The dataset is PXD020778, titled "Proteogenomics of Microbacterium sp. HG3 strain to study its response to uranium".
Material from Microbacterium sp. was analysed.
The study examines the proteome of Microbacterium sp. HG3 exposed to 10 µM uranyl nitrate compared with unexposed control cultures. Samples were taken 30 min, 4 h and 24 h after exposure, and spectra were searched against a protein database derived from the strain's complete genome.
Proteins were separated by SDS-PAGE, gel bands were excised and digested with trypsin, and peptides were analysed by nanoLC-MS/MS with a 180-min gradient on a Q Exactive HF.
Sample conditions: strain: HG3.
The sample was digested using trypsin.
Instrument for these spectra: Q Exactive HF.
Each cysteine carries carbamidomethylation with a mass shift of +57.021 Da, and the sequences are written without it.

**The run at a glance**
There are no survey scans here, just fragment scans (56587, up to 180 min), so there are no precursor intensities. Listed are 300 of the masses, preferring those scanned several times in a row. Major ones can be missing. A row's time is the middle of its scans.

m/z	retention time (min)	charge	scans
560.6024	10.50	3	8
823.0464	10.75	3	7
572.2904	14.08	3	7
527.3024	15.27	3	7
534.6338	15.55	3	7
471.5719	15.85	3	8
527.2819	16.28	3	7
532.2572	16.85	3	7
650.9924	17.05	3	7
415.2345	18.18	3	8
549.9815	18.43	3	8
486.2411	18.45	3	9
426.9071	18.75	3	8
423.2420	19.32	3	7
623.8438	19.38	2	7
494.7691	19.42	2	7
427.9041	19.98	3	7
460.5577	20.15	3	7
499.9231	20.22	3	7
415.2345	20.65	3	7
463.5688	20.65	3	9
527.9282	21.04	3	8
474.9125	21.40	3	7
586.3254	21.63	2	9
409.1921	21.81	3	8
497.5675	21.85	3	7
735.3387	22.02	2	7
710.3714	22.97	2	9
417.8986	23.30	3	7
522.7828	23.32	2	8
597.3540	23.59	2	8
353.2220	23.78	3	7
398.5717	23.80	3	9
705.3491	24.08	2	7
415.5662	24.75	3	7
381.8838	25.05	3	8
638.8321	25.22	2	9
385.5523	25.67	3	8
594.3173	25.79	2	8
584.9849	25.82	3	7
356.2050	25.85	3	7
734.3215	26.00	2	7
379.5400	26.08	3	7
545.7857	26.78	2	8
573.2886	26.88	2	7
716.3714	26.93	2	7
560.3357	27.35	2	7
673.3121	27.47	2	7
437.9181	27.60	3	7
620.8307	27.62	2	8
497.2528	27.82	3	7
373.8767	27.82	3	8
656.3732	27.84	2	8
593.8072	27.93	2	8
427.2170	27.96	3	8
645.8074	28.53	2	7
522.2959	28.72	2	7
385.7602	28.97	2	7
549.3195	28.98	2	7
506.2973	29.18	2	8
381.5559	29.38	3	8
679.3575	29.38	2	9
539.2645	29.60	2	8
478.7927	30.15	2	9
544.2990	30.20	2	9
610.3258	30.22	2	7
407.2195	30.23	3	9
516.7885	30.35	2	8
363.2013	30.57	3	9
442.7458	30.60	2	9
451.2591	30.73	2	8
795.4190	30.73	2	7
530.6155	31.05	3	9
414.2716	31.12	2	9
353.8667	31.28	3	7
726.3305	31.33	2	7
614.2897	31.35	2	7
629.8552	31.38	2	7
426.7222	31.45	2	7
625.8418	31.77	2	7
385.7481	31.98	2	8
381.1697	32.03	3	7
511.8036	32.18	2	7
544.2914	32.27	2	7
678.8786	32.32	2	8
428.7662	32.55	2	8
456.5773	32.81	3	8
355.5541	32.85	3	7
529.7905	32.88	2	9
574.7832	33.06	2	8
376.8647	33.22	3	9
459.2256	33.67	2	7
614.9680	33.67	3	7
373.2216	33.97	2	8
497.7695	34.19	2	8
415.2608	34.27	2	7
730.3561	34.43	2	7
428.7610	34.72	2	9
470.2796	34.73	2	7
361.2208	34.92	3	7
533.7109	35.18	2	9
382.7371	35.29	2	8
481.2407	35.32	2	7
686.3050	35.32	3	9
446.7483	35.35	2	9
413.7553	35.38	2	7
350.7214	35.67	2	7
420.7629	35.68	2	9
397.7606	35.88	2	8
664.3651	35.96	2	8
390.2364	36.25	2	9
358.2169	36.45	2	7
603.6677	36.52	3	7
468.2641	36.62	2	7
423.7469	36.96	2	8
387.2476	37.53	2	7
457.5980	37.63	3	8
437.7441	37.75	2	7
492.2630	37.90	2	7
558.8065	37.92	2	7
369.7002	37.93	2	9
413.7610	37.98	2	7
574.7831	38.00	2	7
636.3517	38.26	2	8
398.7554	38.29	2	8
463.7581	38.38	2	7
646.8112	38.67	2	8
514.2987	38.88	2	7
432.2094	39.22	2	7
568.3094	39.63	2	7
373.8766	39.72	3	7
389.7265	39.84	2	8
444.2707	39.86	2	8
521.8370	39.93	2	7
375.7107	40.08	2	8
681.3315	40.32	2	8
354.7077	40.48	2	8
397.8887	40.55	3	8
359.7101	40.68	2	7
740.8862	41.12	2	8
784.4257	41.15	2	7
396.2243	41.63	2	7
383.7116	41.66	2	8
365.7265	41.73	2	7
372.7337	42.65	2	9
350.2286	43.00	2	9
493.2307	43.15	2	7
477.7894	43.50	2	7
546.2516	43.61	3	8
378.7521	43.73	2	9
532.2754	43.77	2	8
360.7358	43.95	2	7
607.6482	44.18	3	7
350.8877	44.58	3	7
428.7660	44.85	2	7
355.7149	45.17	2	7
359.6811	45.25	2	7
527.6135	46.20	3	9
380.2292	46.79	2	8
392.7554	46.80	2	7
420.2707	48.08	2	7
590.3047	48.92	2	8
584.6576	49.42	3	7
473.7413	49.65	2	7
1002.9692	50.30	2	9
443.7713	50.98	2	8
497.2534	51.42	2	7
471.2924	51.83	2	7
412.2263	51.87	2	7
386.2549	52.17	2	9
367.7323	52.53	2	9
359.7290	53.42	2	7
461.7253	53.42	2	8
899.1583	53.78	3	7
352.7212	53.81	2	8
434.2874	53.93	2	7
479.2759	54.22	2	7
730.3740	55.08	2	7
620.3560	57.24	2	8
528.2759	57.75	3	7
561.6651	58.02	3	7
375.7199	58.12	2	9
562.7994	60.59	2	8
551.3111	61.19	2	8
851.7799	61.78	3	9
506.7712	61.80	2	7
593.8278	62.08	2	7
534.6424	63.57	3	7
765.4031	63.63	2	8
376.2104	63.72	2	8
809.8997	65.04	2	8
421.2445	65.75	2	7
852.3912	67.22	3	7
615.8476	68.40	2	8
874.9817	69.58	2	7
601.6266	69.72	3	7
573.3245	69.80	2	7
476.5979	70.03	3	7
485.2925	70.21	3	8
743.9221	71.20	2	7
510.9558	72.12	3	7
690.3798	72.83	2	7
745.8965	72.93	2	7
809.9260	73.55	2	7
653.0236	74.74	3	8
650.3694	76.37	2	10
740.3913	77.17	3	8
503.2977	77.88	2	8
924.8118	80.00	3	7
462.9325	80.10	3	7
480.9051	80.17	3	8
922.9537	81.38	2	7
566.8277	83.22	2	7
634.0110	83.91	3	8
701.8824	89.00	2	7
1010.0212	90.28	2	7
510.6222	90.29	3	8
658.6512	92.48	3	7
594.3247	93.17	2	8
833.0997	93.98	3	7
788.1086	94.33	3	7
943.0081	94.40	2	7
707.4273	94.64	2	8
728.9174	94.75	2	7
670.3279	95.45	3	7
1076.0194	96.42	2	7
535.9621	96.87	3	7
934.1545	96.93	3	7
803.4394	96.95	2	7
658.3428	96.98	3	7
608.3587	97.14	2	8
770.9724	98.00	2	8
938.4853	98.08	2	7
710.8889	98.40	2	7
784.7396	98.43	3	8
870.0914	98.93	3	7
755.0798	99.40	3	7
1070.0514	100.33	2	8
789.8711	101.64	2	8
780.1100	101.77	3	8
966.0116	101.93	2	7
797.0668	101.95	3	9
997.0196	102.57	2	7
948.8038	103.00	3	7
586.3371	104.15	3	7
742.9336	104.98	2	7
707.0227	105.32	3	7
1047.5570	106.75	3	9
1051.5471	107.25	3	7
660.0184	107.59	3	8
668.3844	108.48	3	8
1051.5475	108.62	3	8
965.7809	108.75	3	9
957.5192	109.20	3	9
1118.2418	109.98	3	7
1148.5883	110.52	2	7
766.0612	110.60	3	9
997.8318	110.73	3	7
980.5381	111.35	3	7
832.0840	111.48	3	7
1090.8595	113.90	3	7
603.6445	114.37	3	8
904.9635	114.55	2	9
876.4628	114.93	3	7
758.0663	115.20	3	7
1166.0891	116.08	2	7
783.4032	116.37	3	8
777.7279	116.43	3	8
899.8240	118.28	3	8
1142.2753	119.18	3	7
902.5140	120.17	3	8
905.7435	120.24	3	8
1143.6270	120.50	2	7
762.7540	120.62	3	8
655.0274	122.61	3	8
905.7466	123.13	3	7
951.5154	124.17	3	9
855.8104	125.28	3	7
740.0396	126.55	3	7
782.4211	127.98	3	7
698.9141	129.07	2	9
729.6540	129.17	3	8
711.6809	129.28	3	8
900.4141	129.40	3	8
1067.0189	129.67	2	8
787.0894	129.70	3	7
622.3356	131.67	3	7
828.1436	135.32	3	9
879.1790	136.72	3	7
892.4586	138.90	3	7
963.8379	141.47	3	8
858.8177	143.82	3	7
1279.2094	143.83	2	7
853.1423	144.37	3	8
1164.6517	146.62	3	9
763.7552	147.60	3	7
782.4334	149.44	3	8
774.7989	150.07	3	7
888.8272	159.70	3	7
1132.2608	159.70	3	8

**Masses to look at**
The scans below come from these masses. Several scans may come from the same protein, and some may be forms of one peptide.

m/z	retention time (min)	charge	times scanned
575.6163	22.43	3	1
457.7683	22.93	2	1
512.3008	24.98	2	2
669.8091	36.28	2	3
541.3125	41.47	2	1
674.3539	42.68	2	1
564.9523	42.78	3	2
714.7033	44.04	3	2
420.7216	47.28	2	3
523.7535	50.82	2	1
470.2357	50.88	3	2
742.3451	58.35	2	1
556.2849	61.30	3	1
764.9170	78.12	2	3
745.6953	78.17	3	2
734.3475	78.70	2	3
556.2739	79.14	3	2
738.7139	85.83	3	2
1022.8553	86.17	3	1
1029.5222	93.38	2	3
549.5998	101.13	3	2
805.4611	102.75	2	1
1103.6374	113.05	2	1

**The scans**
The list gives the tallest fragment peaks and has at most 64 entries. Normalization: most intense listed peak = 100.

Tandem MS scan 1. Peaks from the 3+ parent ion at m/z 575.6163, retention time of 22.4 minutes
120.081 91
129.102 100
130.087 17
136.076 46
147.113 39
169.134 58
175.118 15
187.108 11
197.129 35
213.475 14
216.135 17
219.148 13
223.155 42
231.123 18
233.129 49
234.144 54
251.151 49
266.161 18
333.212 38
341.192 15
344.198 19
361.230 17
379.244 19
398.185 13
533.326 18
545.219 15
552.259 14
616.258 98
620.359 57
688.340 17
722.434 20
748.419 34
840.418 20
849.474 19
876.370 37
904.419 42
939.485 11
Assignments:
147.113  y1
234.144  y2
333.212  y3
533.326  y5
620.359  y6
748.419  y7
849.474  y8
398.185  b3
545.219  b4
616.258  b5
876.370  b7
129.102  y1-18
130.087  y1-17
216.135  y2-18
197.129  b2-64
552.259  b5-64
233.129  a2
187.108  int. VS
223.155  int. IH-28
251.151  int. IH
136.076  Y immonium
Rank 1: M[Oxidation]IHM[Oxidation]APYTQSSIVSK - near certain
From: Fe-S cluster assembly protein SufB (sufB, A0ACD4BAD8, Microbacterium maritypicum)
Likely co-fragmented peptide: KHIPVFVSETM[Oxidation]VGHK, 3+, precursor 575.64. Ions: b2 266.161, y3 341.192, b3 379.244, y6 688.340, b6 722.434, y8 904.419

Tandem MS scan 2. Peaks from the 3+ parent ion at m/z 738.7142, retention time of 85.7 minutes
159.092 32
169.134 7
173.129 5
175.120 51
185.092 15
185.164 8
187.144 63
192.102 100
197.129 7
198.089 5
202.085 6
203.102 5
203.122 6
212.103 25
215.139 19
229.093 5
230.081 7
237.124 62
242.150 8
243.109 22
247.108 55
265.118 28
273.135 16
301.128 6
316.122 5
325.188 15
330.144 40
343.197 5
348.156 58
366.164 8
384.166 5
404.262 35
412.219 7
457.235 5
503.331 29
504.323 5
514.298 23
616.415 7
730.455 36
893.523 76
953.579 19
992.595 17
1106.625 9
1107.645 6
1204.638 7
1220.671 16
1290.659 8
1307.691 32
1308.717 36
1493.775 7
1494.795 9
Assignments:
175.120  y1
404.262  y3
503.331  y4
616.415  y5
730.455  y6
893.523  y7
992.595  y8
1106.625  y9
1220.671  y10
1307.691  y11
1493.775  y12
265.118  b2
366.164  b3
1290.659  y11-17
247.108  b2-18
348.156  b3-18
237.124  a2
185.092  int. TT-18
187.144  int. TI-28
197.129  int. TI-18
203.102  int. TT
215.139  int. TI
229.093  int. NN
242.150  int. IQ
243.109  int. QN
273.135  int. NW-28
301.128  int. NW
316.122  int. SNN
343.197  int. TIQ
159.092  W immonium
Rank 1: YTTIQNWSNNVYNLVTKR - near certain
From: Fe-S cluster assembly protein SufB (sufB, A0ACD4BAD8, Microbacterium maritypicum)
Likely co-fragmented peptide: PNLSIGIVGLPNVGK, 2+, precursor 739.44. Ions: b2 212.103, b3 325.188, b4 412.219, y5 514.298, y10 953.579

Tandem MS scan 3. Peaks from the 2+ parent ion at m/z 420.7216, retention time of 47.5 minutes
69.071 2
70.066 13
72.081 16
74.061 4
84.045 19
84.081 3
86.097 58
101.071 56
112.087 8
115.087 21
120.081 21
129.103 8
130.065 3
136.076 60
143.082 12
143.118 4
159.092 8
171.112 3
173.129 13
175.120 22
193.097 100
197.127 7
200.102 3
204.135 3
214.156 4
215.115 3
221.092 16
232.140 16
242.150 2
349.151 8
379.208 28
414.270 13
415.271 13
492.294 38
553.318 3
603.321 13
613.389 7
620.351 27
Assignments:
175.120  y1
232.140  y2
379.208  y3
492.294  y4
620.351  y5
221.092  b2
349.151  b3
215.115  y2-17
603.321  y5-17
193.097  a2
214.156  int. QL-28
242.150  int. QL
84.045  Q-17 immonium
86.097  L/I immonium
101.071  Q immonium
112.087  R-17 immonium
120.081  F immonium
136.076  Y immonium
Rank 1: GYQLFGR - near certain
From: Fe-S cluster assembly protein SufB (sufB, A0ACD4BAD8, Microbacterium maritypicum)

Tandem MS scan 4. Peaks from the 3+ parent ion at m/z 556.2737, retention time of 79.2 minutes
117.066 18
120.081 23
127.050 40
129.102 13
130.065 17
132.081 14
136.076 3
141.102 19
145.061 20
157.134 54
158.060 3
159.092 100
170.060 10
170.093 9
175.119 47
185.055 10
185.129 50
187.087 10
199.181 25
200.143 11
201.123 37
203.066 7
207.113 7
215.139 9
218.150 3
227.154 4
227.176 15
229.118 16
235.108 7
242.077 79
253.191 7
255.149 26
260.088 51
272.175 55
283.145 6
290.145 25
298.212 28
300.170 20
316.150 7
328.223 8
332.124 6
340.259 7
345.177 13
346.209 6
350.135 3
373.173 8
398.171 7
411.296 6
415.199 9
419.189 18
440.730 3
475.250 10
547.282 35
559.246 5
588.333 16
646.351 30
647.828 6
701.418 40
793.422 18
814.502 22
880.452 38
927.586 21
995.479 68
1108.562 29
Assignments:
175.119  y1
290.145  y2
419.189  y3
547.282  y4
646.351  y5
793.422  y6
880.452  y7
440.730  y7^2
995.479  y8
1108.562  y9
647.828  y10^2
145.061  b2
260.088  b3
373.173  b4
559.246  b5
127.050  b2-18
242.077  b3-18
117.066  a2
345.177  a4
185.055  int. SD-18
201.123  int. DL-28
203.066  int. SD
207.113  int. SF-28
229.118  int. DL
235.108  int. SF
272.175  int. LW-28
300.170  int. LW
316.150  int. SDL
332.124  int. DSF-18
350.135  int. DSF
415.199  int. DLW
120.081  F immonium
159.092  W immonium
Rank 1: GSDLWLDSFVKEDR - near certain
Likely co-fragmented peptide: AILILLEQAK, 2+, precursor 556.36. Ions: b2 185.129, y2 218.150, b3 298.212, y3 346.209, b4 411.296, y4 475.250, y5 588.333, y6 701.418, y7 814.502, y8 927.586

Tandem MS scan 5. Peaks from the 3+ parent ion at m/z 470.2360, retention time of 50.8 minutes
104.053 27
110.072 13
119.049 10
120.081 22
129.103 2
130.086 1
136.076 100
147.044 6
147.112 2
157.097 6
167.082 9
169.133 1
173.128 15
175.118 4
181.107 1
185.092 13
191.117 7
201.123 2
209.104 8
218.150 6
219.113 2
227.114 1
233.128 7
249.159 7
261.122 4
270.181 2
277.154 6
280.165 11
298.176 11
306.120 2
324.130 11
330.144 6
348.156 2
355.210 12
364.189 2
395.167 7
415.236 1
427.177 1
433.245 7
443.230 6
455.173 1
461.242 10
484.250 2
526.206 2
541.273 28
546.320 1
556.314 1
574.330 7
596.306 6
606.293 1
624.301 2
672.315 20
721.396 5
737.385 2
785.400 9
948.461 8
Assignments:
147.112  y1
218.150  y2
355.210  y3
484.250  y4
541.273  y5
672.315  y6
785.400  y7
948.461  y8
261.122  b2
348.156  b3
461.242  b4
624.301  b5
737.385  b6
129.103  y1-18
130.086  y1-17
201.123  y2-17
330.144  b3-18
443.230  b4-18
606.293  b5-18
233.128  a2
433.245  a4
596.306  a5
157.097  int. PS-28
167.082  int. PS-18
181.107  int. HA-28
185.092  int. PS
209.104  int. HA
249.159  int. IY-28
277.154  int. IY
280.165  int. PSI-18
298.176  int. PSI
306.120  int. GEH-18
324.130  int. GEH
364.189  int. SIY
395.167  int. GEHA
455.173  int. MGEH
104.053  M immonium
110.072  H immonium
136.076  Y immonium
Rank 1: YPSIYLMGEHAK - near certain
From: Fe-S cluster assembly protein SufB (sufB, A0ACD4BAD8, Microbacterium maritypicum)

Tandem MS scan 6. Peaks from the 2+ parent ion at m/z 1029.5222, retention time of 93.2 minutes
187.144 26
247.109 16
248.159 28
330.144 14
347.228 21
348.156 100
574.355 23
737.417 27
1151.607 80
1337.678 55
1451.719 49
Against scan 2, this peptide measures about 156.09 Da lighter. Shifted by that mass: that scan's y6 to 574.355 (y5 here), y7 to 737.417 (y6 here), y11 to 1151.607 (y10 here), y12 to 1337.678 (y11 here).
Assignments:
248.159  y2
347.228  y3
574.355  y5
737.417  y6
1151.607  y10
1337.678  y11
1451.719  y12
247.109  b2-18
348.156  b3-18
Rank 1: YTTIQNWSNNVYNLVTK - very likely
From: Fe-S cluster assembly protein SufB (sufB, A0ACD4BAD8, Microbacterium maritypicum)

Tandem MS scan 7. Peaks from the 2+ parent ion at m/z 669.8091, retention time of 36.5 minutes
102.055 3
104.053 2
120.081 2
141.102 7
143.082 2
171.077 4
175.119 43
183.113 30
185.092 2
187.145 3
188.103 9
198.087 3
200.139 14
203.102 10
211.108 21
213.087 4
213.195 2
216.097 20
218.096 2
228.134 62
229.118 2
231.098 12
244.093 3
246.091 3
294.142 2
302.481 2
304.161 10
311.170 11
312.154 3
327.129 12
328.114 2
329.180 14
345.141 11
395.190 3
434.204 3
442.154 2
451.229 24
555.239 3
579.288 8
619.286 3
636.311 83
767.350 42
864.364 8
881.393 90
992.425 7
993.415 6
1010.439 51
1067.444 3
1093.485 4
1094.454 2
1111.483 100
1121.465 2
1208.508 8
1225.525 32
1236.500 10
Assignments:
175.119  y1
304.161  y2
451.229  y3
579.288  y4
636.311  y5
767.350  y6
881.393  y7
1010.439  y8
1111.483  y9
1225.525  y10
228.134  b2
329.180  b3
434.204  y3-17
619.286  y5-17
864.364  y7-17
992.425  y8-18
993.415  y8-17
1094.454  y9-17
1208.508  y10-17
211.108  b2-17
311.170  b3-18
312.154  b3-17
555.239  b5-17
200.139  a2
188.103  int. NT-28
198.087  int. NT-18
203.102  int. TE-28
213.087  int. TE-18
216.097  int. NT
218.096  int. NM-28
231.098  int. TE
244.093  int. EN
246.091  int. NM
327.129  int. NTE-18
345.141  int. NTE
102.055  E immonium
104.053  M immonium
120.081  F immonium
Rank 1: INTENMGQFER - near certain
From: Fe-S cluster assembly protein SufB (sufB, A0ACD4BAD8, Microbacterium maritypicum)

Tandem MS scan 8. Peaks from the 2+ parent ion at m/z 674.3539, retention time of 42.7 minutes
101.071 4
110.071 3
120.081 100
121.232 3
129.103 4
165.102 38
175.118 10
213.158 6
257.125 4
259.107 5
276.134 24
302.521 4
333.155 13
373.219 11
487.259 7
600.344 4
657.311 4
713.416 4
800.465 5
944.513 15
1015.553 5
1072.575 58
Assignments:
175.118  y1
373.219  y3
487.259  y4
600.344  y5
800.465  y7
944.513  y9
1015.553  y10
1072.575  y11
276.134  b2
333.155  b3
259.107  b2-17
257.125  int. QGA
101.071  Q immonium
120.081  F immonium
Rank 1: FQGAGSSLINPTR - near certain
From: Glycoside hydrolase family 3 C-terminal domain-containing protein (NMQ05_02975, A0ACD4B7R6, Microbacterium maritypicum)

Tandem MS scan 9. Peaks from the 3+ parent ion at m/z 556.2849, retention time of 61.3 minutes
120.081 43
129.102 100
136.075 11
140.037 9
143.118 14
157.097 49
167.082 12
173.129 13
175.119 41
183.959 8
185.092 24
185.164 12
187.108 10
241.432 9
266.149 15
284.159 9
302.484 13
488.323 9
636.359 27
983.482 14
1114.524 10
Assignments:
175.119  y1
636.359  y6
983.482  y9
1114.524  y10
157.097  b2
129.102  a2
167.082  int. PS-18
185.092  int. PS
187.108  int. SV
266.149  int. PSV-18
284.159  int. PSV
Rank 1: VGIPSVMMTDGPHGLR - very likely
From: Glycoside hydrolase family 3 C-terminal domain-containing protein (NMQ05_02975, A0ACD4B7R6, Microbacterium maritypicum)

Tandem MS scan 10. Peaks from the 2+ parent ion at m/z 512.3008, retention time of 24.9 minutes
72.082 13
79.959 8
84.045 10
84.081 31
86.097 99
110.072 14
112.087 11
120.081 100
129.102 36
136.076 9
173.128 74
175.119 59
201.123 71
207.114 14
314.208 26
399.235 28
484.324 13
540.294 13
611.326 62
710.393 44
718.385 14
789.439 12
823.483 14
Assignments:
175.119  y1
540.294  y4
611.326  y5
710.393  y6
823.483  y7
201.123  b2
314.208  b3
173.128  a2
72.082  V immonium
84.045  E-18 immonium
86.097  L/I immonium
110.072  H immonium
112.087  R-17 immonium
Rank 1: SLLVAHVER - near certain

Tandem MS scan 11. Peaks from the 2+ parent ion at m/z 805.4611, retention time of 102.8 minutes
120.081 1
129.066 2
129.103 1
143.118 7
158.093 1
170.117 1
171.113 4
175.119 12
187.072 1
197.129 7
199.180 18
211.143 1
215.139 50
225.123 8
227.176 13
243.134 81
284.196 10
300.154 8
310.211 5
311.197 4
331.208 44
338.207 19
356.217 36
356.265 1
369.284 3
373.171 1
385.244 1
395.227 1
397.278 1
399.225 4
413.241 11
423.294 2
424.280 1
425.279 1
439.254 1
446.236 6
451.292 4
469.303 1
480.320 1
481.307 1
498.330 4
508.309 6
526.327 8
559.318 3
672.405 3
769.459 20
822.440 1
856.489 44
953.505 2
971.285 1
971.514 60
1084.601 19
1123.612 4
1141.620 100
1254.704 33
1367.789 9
Assignments:
175.119  y1
331.208  y3
446.236  y4
559.318  y5
672.405  y6
769.459  y7
856.489  y8
971.514  y9
1084.601  y10
1141.620  y11
1254.704  y12
1367.789  y13
243.134  b2
356.217  b3
469.303  b4
526.327  b5
158.093  y1-17
953.505  y9-18
1123.612  y11-18
225.123  b2-18
338.207  b3-18
451.292  b4-18
508.309  b5-18
215.139  a2
498.330  a5
143.118  int. LG-28
171.113  int. LG
199.180  int. IL-28
211.143  int. PL
227.176  int. IL
284.196  int. LLG
373.171  int. GIDS
397.278  int. ILLG
399.225  int. LGID
439.254  int. PLID
Rank 1: EILLGIDSPLIDGVR - near certain

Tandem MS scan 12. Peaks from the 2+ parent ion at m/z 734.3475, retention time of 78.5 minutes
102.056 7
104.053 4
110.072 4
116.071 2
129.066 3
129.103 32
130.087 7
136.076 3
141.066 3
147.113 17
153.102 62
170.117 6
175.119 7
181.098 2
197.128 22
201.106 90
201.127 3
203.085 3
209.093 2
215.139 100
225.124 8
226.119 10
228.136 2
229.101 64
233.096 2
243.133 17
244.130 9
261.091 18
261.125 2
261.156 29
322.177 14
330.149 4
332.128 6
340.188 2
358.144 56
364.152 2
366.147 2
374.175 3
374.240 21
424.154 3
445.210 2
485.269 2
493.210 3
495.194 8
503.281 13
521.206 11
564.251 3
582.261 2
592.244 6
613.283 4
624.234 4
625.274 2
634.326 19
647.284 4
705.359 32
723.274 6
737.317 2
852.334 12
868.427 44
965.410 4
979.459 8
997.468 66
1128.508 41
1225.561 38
Assignments:
147.113  y1
261.156  y2
374.240  y3
503.281  y4
634.326  y5
705.359  y6
868.427  y7
997.468  y8
1128.508  y9
1225.561  y10
613.283  y10^2
243.133  b2
340.188  b3
965.410  b8
129.103  y1-18
130.087  y1-17
244.130  y2-17
485.269  y4-18
979.459  y8-18
225.124  b2-18
322.177  b3-18
582.261  b5-18
102.056  a1
215.139  a2
201.106  int. PM-28
203.085  int. AM
228.136  int. LN
229.101  int. PM
233.096  int. ME-28
261.091  int. ME
332.128  int. AME
358.144  int. PME
364.152  int. EYA
366.147  int. YAM
374.175  int. MEL
424.154  int. MEY
445.210  int. AMEL
495.194  int. MEYA
521.206  int. PMEY
592.244  int. PMEYA
104.053  M immonium
136.076  Y immonium
Rank 1: ELPMEYAMELNK - near certain
From: Fe-S cluster assembly protein SufB (sufB, A0ACD4BAD8, Microbacterium maritypicum)

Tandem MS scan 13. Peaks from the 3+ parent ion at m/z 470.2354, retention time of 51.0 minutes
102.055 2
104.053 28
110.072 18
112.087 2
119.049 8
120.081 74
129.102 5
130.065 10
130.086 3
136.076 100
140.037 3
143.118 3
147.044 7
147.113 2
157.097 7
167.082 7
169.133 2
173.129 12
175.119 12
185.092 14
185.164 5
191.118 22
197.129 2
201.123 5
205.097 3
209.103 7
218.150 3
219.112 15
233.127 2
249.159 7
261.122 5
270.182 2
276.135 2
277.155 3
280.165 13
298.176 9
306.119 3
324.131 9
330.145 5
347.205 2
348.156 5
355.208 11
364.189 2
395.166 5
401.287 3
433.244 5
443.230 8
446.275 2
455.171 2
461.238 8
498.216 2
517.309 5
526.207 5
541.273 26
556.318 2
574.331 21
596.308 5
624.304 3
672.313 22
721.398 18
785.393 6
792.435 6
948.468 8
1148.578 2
Same precursor as scan 5 and at about the same time. Recurring here: scan 5's b5, y1, y2, y3, y5, y6, y7 and y8.
Assignments:
147.113  y1
218.150  y2
355.208  y3
541.273  y5
672.313  y6
785.393  y7
948.468  y8
1148.578  y10
261.122  b2
348.156  b3
461.238  b4
624.304  b5
129.102  y1-18
130.086  y1-17
201.123  y2-17
330.145  b3-18
443.230  b4-18
233.127  a2
433.244  a4
596.308  a5
157.097  int. PS-28
167.082  int. PS-18
185.092  int. PS
209.103  int. HA
249.159  int. IY-28
277.155  int. IY
280.165  int. PSI-18
298.176  int. PSI
306.119  int. GEH-18
324.131  int. GEH
364.189  int. SIY
395.166  int. GEHA
455.171  int. MGEH
102.055  E immonium
104.053  M immonium
110.072  H immonium
136.076  Y immonium
Rank 1: YPSIYLMGEHAK - near certain
From: Fe-S cluster assembly protein SufB (sufB, A0ACD4BAD8, Microbacterium maritypicum)

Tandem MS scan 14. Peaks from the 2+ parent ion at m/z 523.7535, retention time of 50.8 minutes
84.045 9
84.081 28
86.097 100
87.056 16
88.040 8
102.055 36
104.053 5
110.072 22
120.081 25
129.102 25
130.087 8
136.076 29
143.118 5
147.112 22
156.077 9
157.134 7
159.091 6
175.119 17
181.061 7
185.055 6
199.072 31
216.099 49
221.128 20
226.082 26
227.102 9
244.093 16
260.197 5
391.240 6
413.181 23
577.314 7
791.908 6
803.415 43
Assignments:
147.112  y1
260.197  y2
391.240  y3
577.314  y4
803.415  y6
244.093  b2
129.102  y1-18
130.087  y1-17
226.082  b2-18
87.056  a1
216.099  a2
227.102  int. EP
413.181  int. PEW
84.045  E-18 immonium
84.081  K-17 immonium
86.097  L/I immonium
102.055  E immonium
104.053  M immonium
159.091  W immonium
Rank 1: NEPEWMLK - near certain
From: Fe-S cluster assembly protein SufB (sufB, A0ACD4BAD8, Microbacterium maritypicum)

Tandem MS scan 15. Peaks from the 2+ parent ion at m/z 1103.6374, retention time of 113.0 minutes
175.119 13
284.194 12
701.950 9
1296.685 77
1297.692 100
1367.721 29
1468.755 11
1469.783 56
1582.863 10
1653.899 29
Assignments:
175.119  y1
1296.685  y13
1367.721  y14
1468.755  y15
284.194  b3
1297.692  y13 13C
Rank 1: GLLIGVALTAPVAGEVVAAAQER selected as M+1 - toss-up

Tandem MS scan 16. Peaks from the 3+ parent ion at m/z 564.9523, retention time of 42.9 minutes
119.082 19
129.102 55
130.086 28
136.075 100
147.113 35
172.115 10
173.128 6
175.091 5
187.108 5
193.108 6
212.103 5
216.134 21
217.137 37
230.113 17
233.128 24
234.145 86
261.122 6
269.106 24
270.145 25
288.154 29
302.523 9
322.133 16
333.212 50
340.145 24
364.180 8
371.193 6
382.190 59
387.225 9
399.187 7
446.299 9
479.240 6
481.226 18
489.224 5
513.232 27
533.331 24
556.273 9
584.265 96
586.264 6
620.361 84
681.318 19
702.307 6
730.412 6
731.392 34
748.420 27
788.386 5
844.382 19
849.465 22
Against scan 1, this peptide measures about 31.99 Da lighter. The peaks in common include scan 1's y1, y2, y3, y5, y6, y7 and y8. Moved by the same mass: that scan's b4 to 513.232, b5 to 584.265, b7 to 844.382.
Assignments:
147.113  y1
234.145  y2
333.212  y3
446.299  y4
533.331  y5
620.361  y6
748.420  y7
849.465  y8
382.190  b3
513.232  b4
584.265  b5
681.318  b6
844.382  b7
129.102  y1-18
130.086  y1-17
216.134  y2-18
730.412  y7-18
731.392  y7-17
364.180  b3-18
217.137  a2
556.273  a5
187.108  int. VS
212.103  int. TQ-18
230.113  int. TQ
233.128  int. PY-28
261.122  int. PY
269.106  int. HM
270.145  int. SSI-18
288.154  int. SSI
340.145  int. HMA
387.225  int. SSIV
136.075  Y immonium
Rank 1: MIHMAPYTQSSIVSK - near certain
From: Fe-S cluster assembly protein SufB (sufB, A0ACD4BAD8, Microbacterium maritypicum)

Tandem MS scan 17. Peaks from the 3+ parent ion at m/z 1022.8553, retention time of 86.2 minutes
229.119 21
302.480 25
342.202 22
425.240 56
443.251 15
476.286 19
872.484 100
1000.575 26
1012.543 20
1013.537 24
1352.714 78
Assignments:
476.286  y4
872.484  y8
1000.575  y9
229.119  b2
342.202  b3
443.251  b4
425.240  b4-18
Rank 1: LDLTIATEDHNTPTWEIDKPIADLTSR selected as M+1 - toss-up

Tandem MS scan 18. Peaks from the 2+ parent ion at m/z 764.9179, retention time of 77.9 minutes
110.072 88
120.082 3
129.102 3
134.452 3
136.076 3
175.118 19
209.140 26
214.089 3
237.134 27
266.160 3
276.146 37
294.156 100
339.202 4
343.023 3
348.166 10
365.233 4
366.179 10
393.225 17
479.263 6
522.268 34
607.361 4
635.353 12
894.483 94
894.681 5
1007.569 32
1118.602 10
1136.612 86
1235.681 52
Assignments:
175.118  y1
894.483  y7
1007.569  y8
1136.612  y9
1235.681  y10
294.156  b3
393.225  b4
522.268  b5
635.353  b6
1118.602  y9-18
276.146  b3-18
129.102  a2
266.160  a3
365.233  a4
607.361  a6
209.140  int. VH-28
237.134  int. VH
339.202  int. PLQ
348.166  int. HVE-18
366.179  int. HVE
479.263  int. HVEI
110.072  H immonium
120.082  F immonium
136.076  Y immonium
Rank 1: GVHVEIPLQAYFR - very likely
From: Fe-S cluster assembly protein SufB (sufB, A0ACD4BAD8, Microbacterium maritypicum)

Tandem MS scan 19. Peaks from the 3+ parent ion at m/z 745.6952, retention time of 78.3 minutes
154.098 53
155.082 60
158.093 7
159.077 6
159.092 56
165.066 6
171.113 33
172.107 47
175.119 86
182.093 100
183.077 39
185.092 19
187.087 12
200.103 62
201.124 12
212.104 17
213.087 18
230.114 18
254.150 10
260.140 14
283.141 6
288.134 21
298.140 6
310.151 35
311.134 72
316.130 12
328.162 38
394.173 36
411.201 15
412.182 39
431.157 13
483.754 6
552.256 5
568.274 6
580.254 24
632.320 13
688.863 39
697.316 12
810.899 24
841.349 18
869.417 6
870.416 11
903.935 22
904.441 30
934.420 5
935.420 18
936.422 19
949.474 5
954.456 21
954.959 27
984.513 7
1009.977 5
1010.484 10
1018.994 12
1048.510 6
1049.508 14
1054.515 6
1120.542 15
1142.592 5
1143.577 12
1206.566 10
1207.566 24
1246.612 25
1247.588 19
Assignments:
175.119  y1
568.274  y4
697.316  y5
483.754  y7^2
632.320  y10^2
688.863  y11^2
810.899  y13^2
903.935  y14^2
954.456  y15^2
200.103  b2
328.162  b3
158.093  y1-17
949.474  y7-17
1246.612  y10-17
1009.977  y16-17^2
182.093  b2-18
183.077  b2-17
310.151  b3-18
311.134  b3-17
411.201  b4-18
412.182  b4-17
841.349  b7-18
172.107  a2
212.104  int. QT-18
230.114  int. QT
260.140  int. TW-28
288.134  int. TW
298.140  int. PAE
316.130  int. WE
431.157  int. WED
159.092  W immonium
904.441  y14^2 13C
954.959  y15^2 13C
1010.484  y16-17^2 13C
Rank 1: QAQTWEDLPAEIRETYER - near certain
From: Fe-S cluster assembly protein SufB (sufB, A0ACD4BAD8, Microbacterium maritypicum)

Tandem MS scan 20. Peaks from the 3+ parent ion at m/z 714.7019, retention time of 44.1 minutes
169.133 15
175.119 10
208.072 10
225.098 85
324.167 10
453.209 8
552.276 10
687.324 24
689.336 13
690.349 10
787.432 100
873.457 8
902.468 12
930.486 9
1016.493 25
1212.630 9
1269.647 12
Assignments:
175.119  y1
787.432  y7
902.468  y8
1016.493  y9
1212.630  y11
1269.647  y12
225.098  b2
324.167  b3
453.209  b4
552.276  b5
689.336  b6
873.457  b8
930.486  b9
Rank 1: SHVEVHLAGPVNDPETLATR - near certain

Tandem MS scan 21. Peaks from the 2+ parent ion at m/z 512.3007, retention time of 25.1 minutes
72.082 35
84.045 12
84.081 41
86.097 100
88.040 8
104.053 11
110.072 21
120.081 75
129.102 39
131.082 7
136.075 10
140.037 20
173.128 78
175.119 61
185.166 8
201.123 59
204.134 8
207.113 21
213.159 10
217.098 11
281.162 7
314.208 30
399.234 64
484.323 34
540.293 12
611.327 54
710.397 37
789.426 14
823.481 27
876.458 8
The same precursor as scan 10 and at about the same time. Recurring here: scan 10's b2, b3, y1, y4, y5, y6 and y7.
Assignments:
175.119  y1
540.293  y4
611.327  y5
710.397  y6
823.481  y7
201.123  b2
314.208  b3
173.128  a2
185.166  int. LV-28
213.159  int. LV
72.082  V immonium
84.045  E-18 immonium
86.097  L/I immonium
110.072  H immonium
Rank 1: SLLVAHVER - near certain

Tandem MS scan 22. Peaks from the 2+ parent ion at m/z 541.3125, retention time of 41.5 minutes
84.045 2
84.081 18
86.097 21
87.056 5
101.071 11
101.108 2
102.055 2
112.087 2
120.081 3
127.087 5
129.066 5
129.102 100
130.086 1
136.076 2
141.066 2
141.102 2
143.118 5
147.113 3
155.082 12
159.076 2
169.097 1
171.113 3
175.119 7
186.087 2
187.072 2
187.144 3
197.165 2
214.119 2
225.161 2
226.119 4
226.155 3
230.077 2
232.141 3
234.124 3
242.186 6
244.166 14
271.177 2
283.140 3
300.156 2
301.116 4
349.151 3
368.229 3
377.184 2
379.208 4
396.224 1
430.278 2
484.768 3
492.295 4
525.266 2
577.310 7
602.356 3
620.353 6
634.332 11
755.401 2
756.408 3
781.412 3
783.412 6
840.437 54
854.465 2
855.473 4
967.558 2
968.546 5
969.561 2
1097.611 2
Relative to scan 3, the neutral mass is about 241.18 Da heavier. Shared peaks include scan 3's y1, y2, y3, y4 and y5.
Assignments:
175.119  y1
232.141  y2
379.208  y3
492.295  y4
620.353  y5
783.412  y6
840.437  y7
968.546  y8
484.768  y8^2
242.186  b2
225.161  b2-17
349.151  int. GYQ
84.045  Q-17 immonium
84.081  K-17 immonium
86.097  L/I immonium
101.071  Q immonium
101.108  K immonium
112.087  R-17 immonium
120.081  F immonium
136.076  Y immonium
Rank 1: LKGYQLFGR - near certain
From: Fe-S cluster assembly protein SufB (sufB, A0ACD4BAD8, Microbacterium maritypicum)
Likely co-fragmented peptide: GAPGAGLELVERPEPK, 3+, precursor 540.63. Ions: b2 129.066, y1 147.113, b3 226.119, y2 244.166, b4 283.140, y6 755.401, y8 967.558

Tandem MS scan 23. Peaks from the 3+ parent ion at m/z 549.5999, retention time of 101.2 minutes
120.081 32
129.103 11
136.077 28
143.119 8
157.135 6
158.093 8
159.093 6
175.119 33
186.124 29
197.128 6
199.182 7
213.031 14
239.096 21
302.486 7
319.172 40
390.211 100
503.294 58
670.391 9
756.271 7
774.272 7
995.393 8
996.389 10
Assignments: no assignments
Rank 1: unassigned

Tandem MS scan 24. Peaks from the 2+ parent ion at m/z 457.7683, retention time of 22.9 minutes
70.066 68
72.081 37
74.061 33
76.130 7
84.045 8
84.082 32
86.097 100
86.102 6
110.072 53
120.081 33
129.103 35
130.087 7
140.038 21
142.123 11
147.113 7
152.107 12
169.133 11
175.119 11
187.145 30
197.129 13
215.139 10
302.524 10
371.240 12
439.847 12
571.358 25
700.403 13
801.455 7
Assignments:
175.119  y1
371.240  y3
571.358  y5
700.403  y6
801.455  y7
215.139  b2
197.129  b2-18
187.145  a2
70.066  P immonium
72.081  V immonium
74.061  T immonium
84.045  E-18 immonium
86.097  L/I immonium
Rank 1: LTETVPVR - near certain
From: Glycoside hydrolase family 3 C-terminal domain-containing protein (NMQ05_02975, A0ACD4B7R6, Microbacterium maritypicum)

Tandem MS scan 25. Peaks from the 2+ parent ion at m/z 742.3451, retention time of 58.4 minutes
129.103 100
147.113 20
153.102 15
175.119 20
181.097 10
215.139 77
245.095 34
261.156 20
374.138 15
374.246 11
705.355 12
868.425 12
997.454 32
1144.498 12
Relative to scan 12, the neutral mass is about 16.00 Da heavier. Shared peaks include scan 12's y1, y2, y3, y6, y7 and y8. Moved by the same mass: scan 12's y9 to 1144.498.
Assignments:
147.113  y1
261.156  y2
374.246  y3
705.355  y6
868.425  y7
997.454  y8
1144.498  y9
129.103  y1-18
215.139  a2
245.095  int. PM[Oxidation]
374.138  int. PM[Oxidation]E
Rank 1: ELPM[Oxidation]EYAMELNK - near certain
From: Fe-S cluster assembly protein SufB (sufB, A0ACD4BAD8, Microbacterium maritypicum)

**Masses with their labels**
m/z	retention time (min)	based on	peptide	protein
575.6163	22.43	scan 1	M[Oxidation]IHM[Oxidation]APYTQSSIVSK	sufB
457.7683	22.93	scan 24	LTETVPVR	Glycoside hydrolase family 3 C-terminal domain-containing protein (A0ACD4B7R6)
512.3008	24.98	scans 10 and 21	SLLVAHVER	-
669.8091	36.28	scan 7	INTENMGQFER	sufB
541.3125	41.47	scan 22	LKGYQLFGR	sufB
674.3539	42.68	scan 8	FQGAGSSLINPTR	Glycoside hydrolase family 3 C-terminal domain-containing protein (A0ACD4B7R6)
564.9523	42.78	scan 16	MIHMAPYTQSSIVSK	sufB
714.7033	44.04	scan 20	SHVEVHLAGPVNDPETLATR	-
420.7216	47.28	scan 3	GYQLFGR	sufB
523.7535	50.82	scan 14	NEPEWMLK	sufB
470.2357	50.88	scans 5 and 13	YPSIYLMGEHAK	sufB
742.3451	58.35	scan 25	ELPM[Oxidation]EYAMELNK	sufB
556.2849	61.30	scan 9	VGIPSVMMTDGPHGLR	Glycoside hydrolase family 3 C-terminal domain-containing protein (A0ACD4B7R6)
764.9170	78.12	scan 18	GVHVEIPLQAYFR	sufB
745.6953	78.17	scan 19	QAQTWEDLPAEIRETYER	sufB
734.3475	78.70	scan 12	ELPMEYAMELNK	sufB
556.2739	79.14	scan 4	GSDLWLDSFVKEDR	-
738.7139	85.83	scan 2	YTTIQNWSNNVYNLVTKR	sufB
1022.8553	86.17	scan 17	LDLTIATEDHNTPTWEIDKPIADLTSR selected as M+1 (uncertain)	-
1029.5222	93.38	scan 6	YTTIQNWSNNVYNLVTK	sufB
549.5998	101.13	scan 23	unlabelled	-
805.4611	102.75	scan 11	EILLGIDSPLIDGVR	-
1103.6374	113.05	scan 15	GLLIGVALTAPVAGEVVAAAQER selected as M+1 (uncertain)	-

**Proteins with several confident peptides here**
- Scans 1, 2, 3, 5, 6, 7, 12, 13, 14, 16, 18, 19, 22 and 25: 11 peptides of Fe-S cluster assembly protein SufB (sufB, A0ACD4BAD8, Microbacterium maritypicum). These scans cover residues 48-55, 58-66, 94-111, 198-221, 265-282, 306-317, 338-352 and 450-461 of its 472 residues.
- Scans 8, 9 and 24: 3 peptides of Glycoside hydrolase family 3 C-terminal domain-containing protein (NMQ05_02975, A0ACD4B7R6, Microbacterium maritypicum). These scans cover residues 32-47, 343-355 and 497-504 of its 761 residues.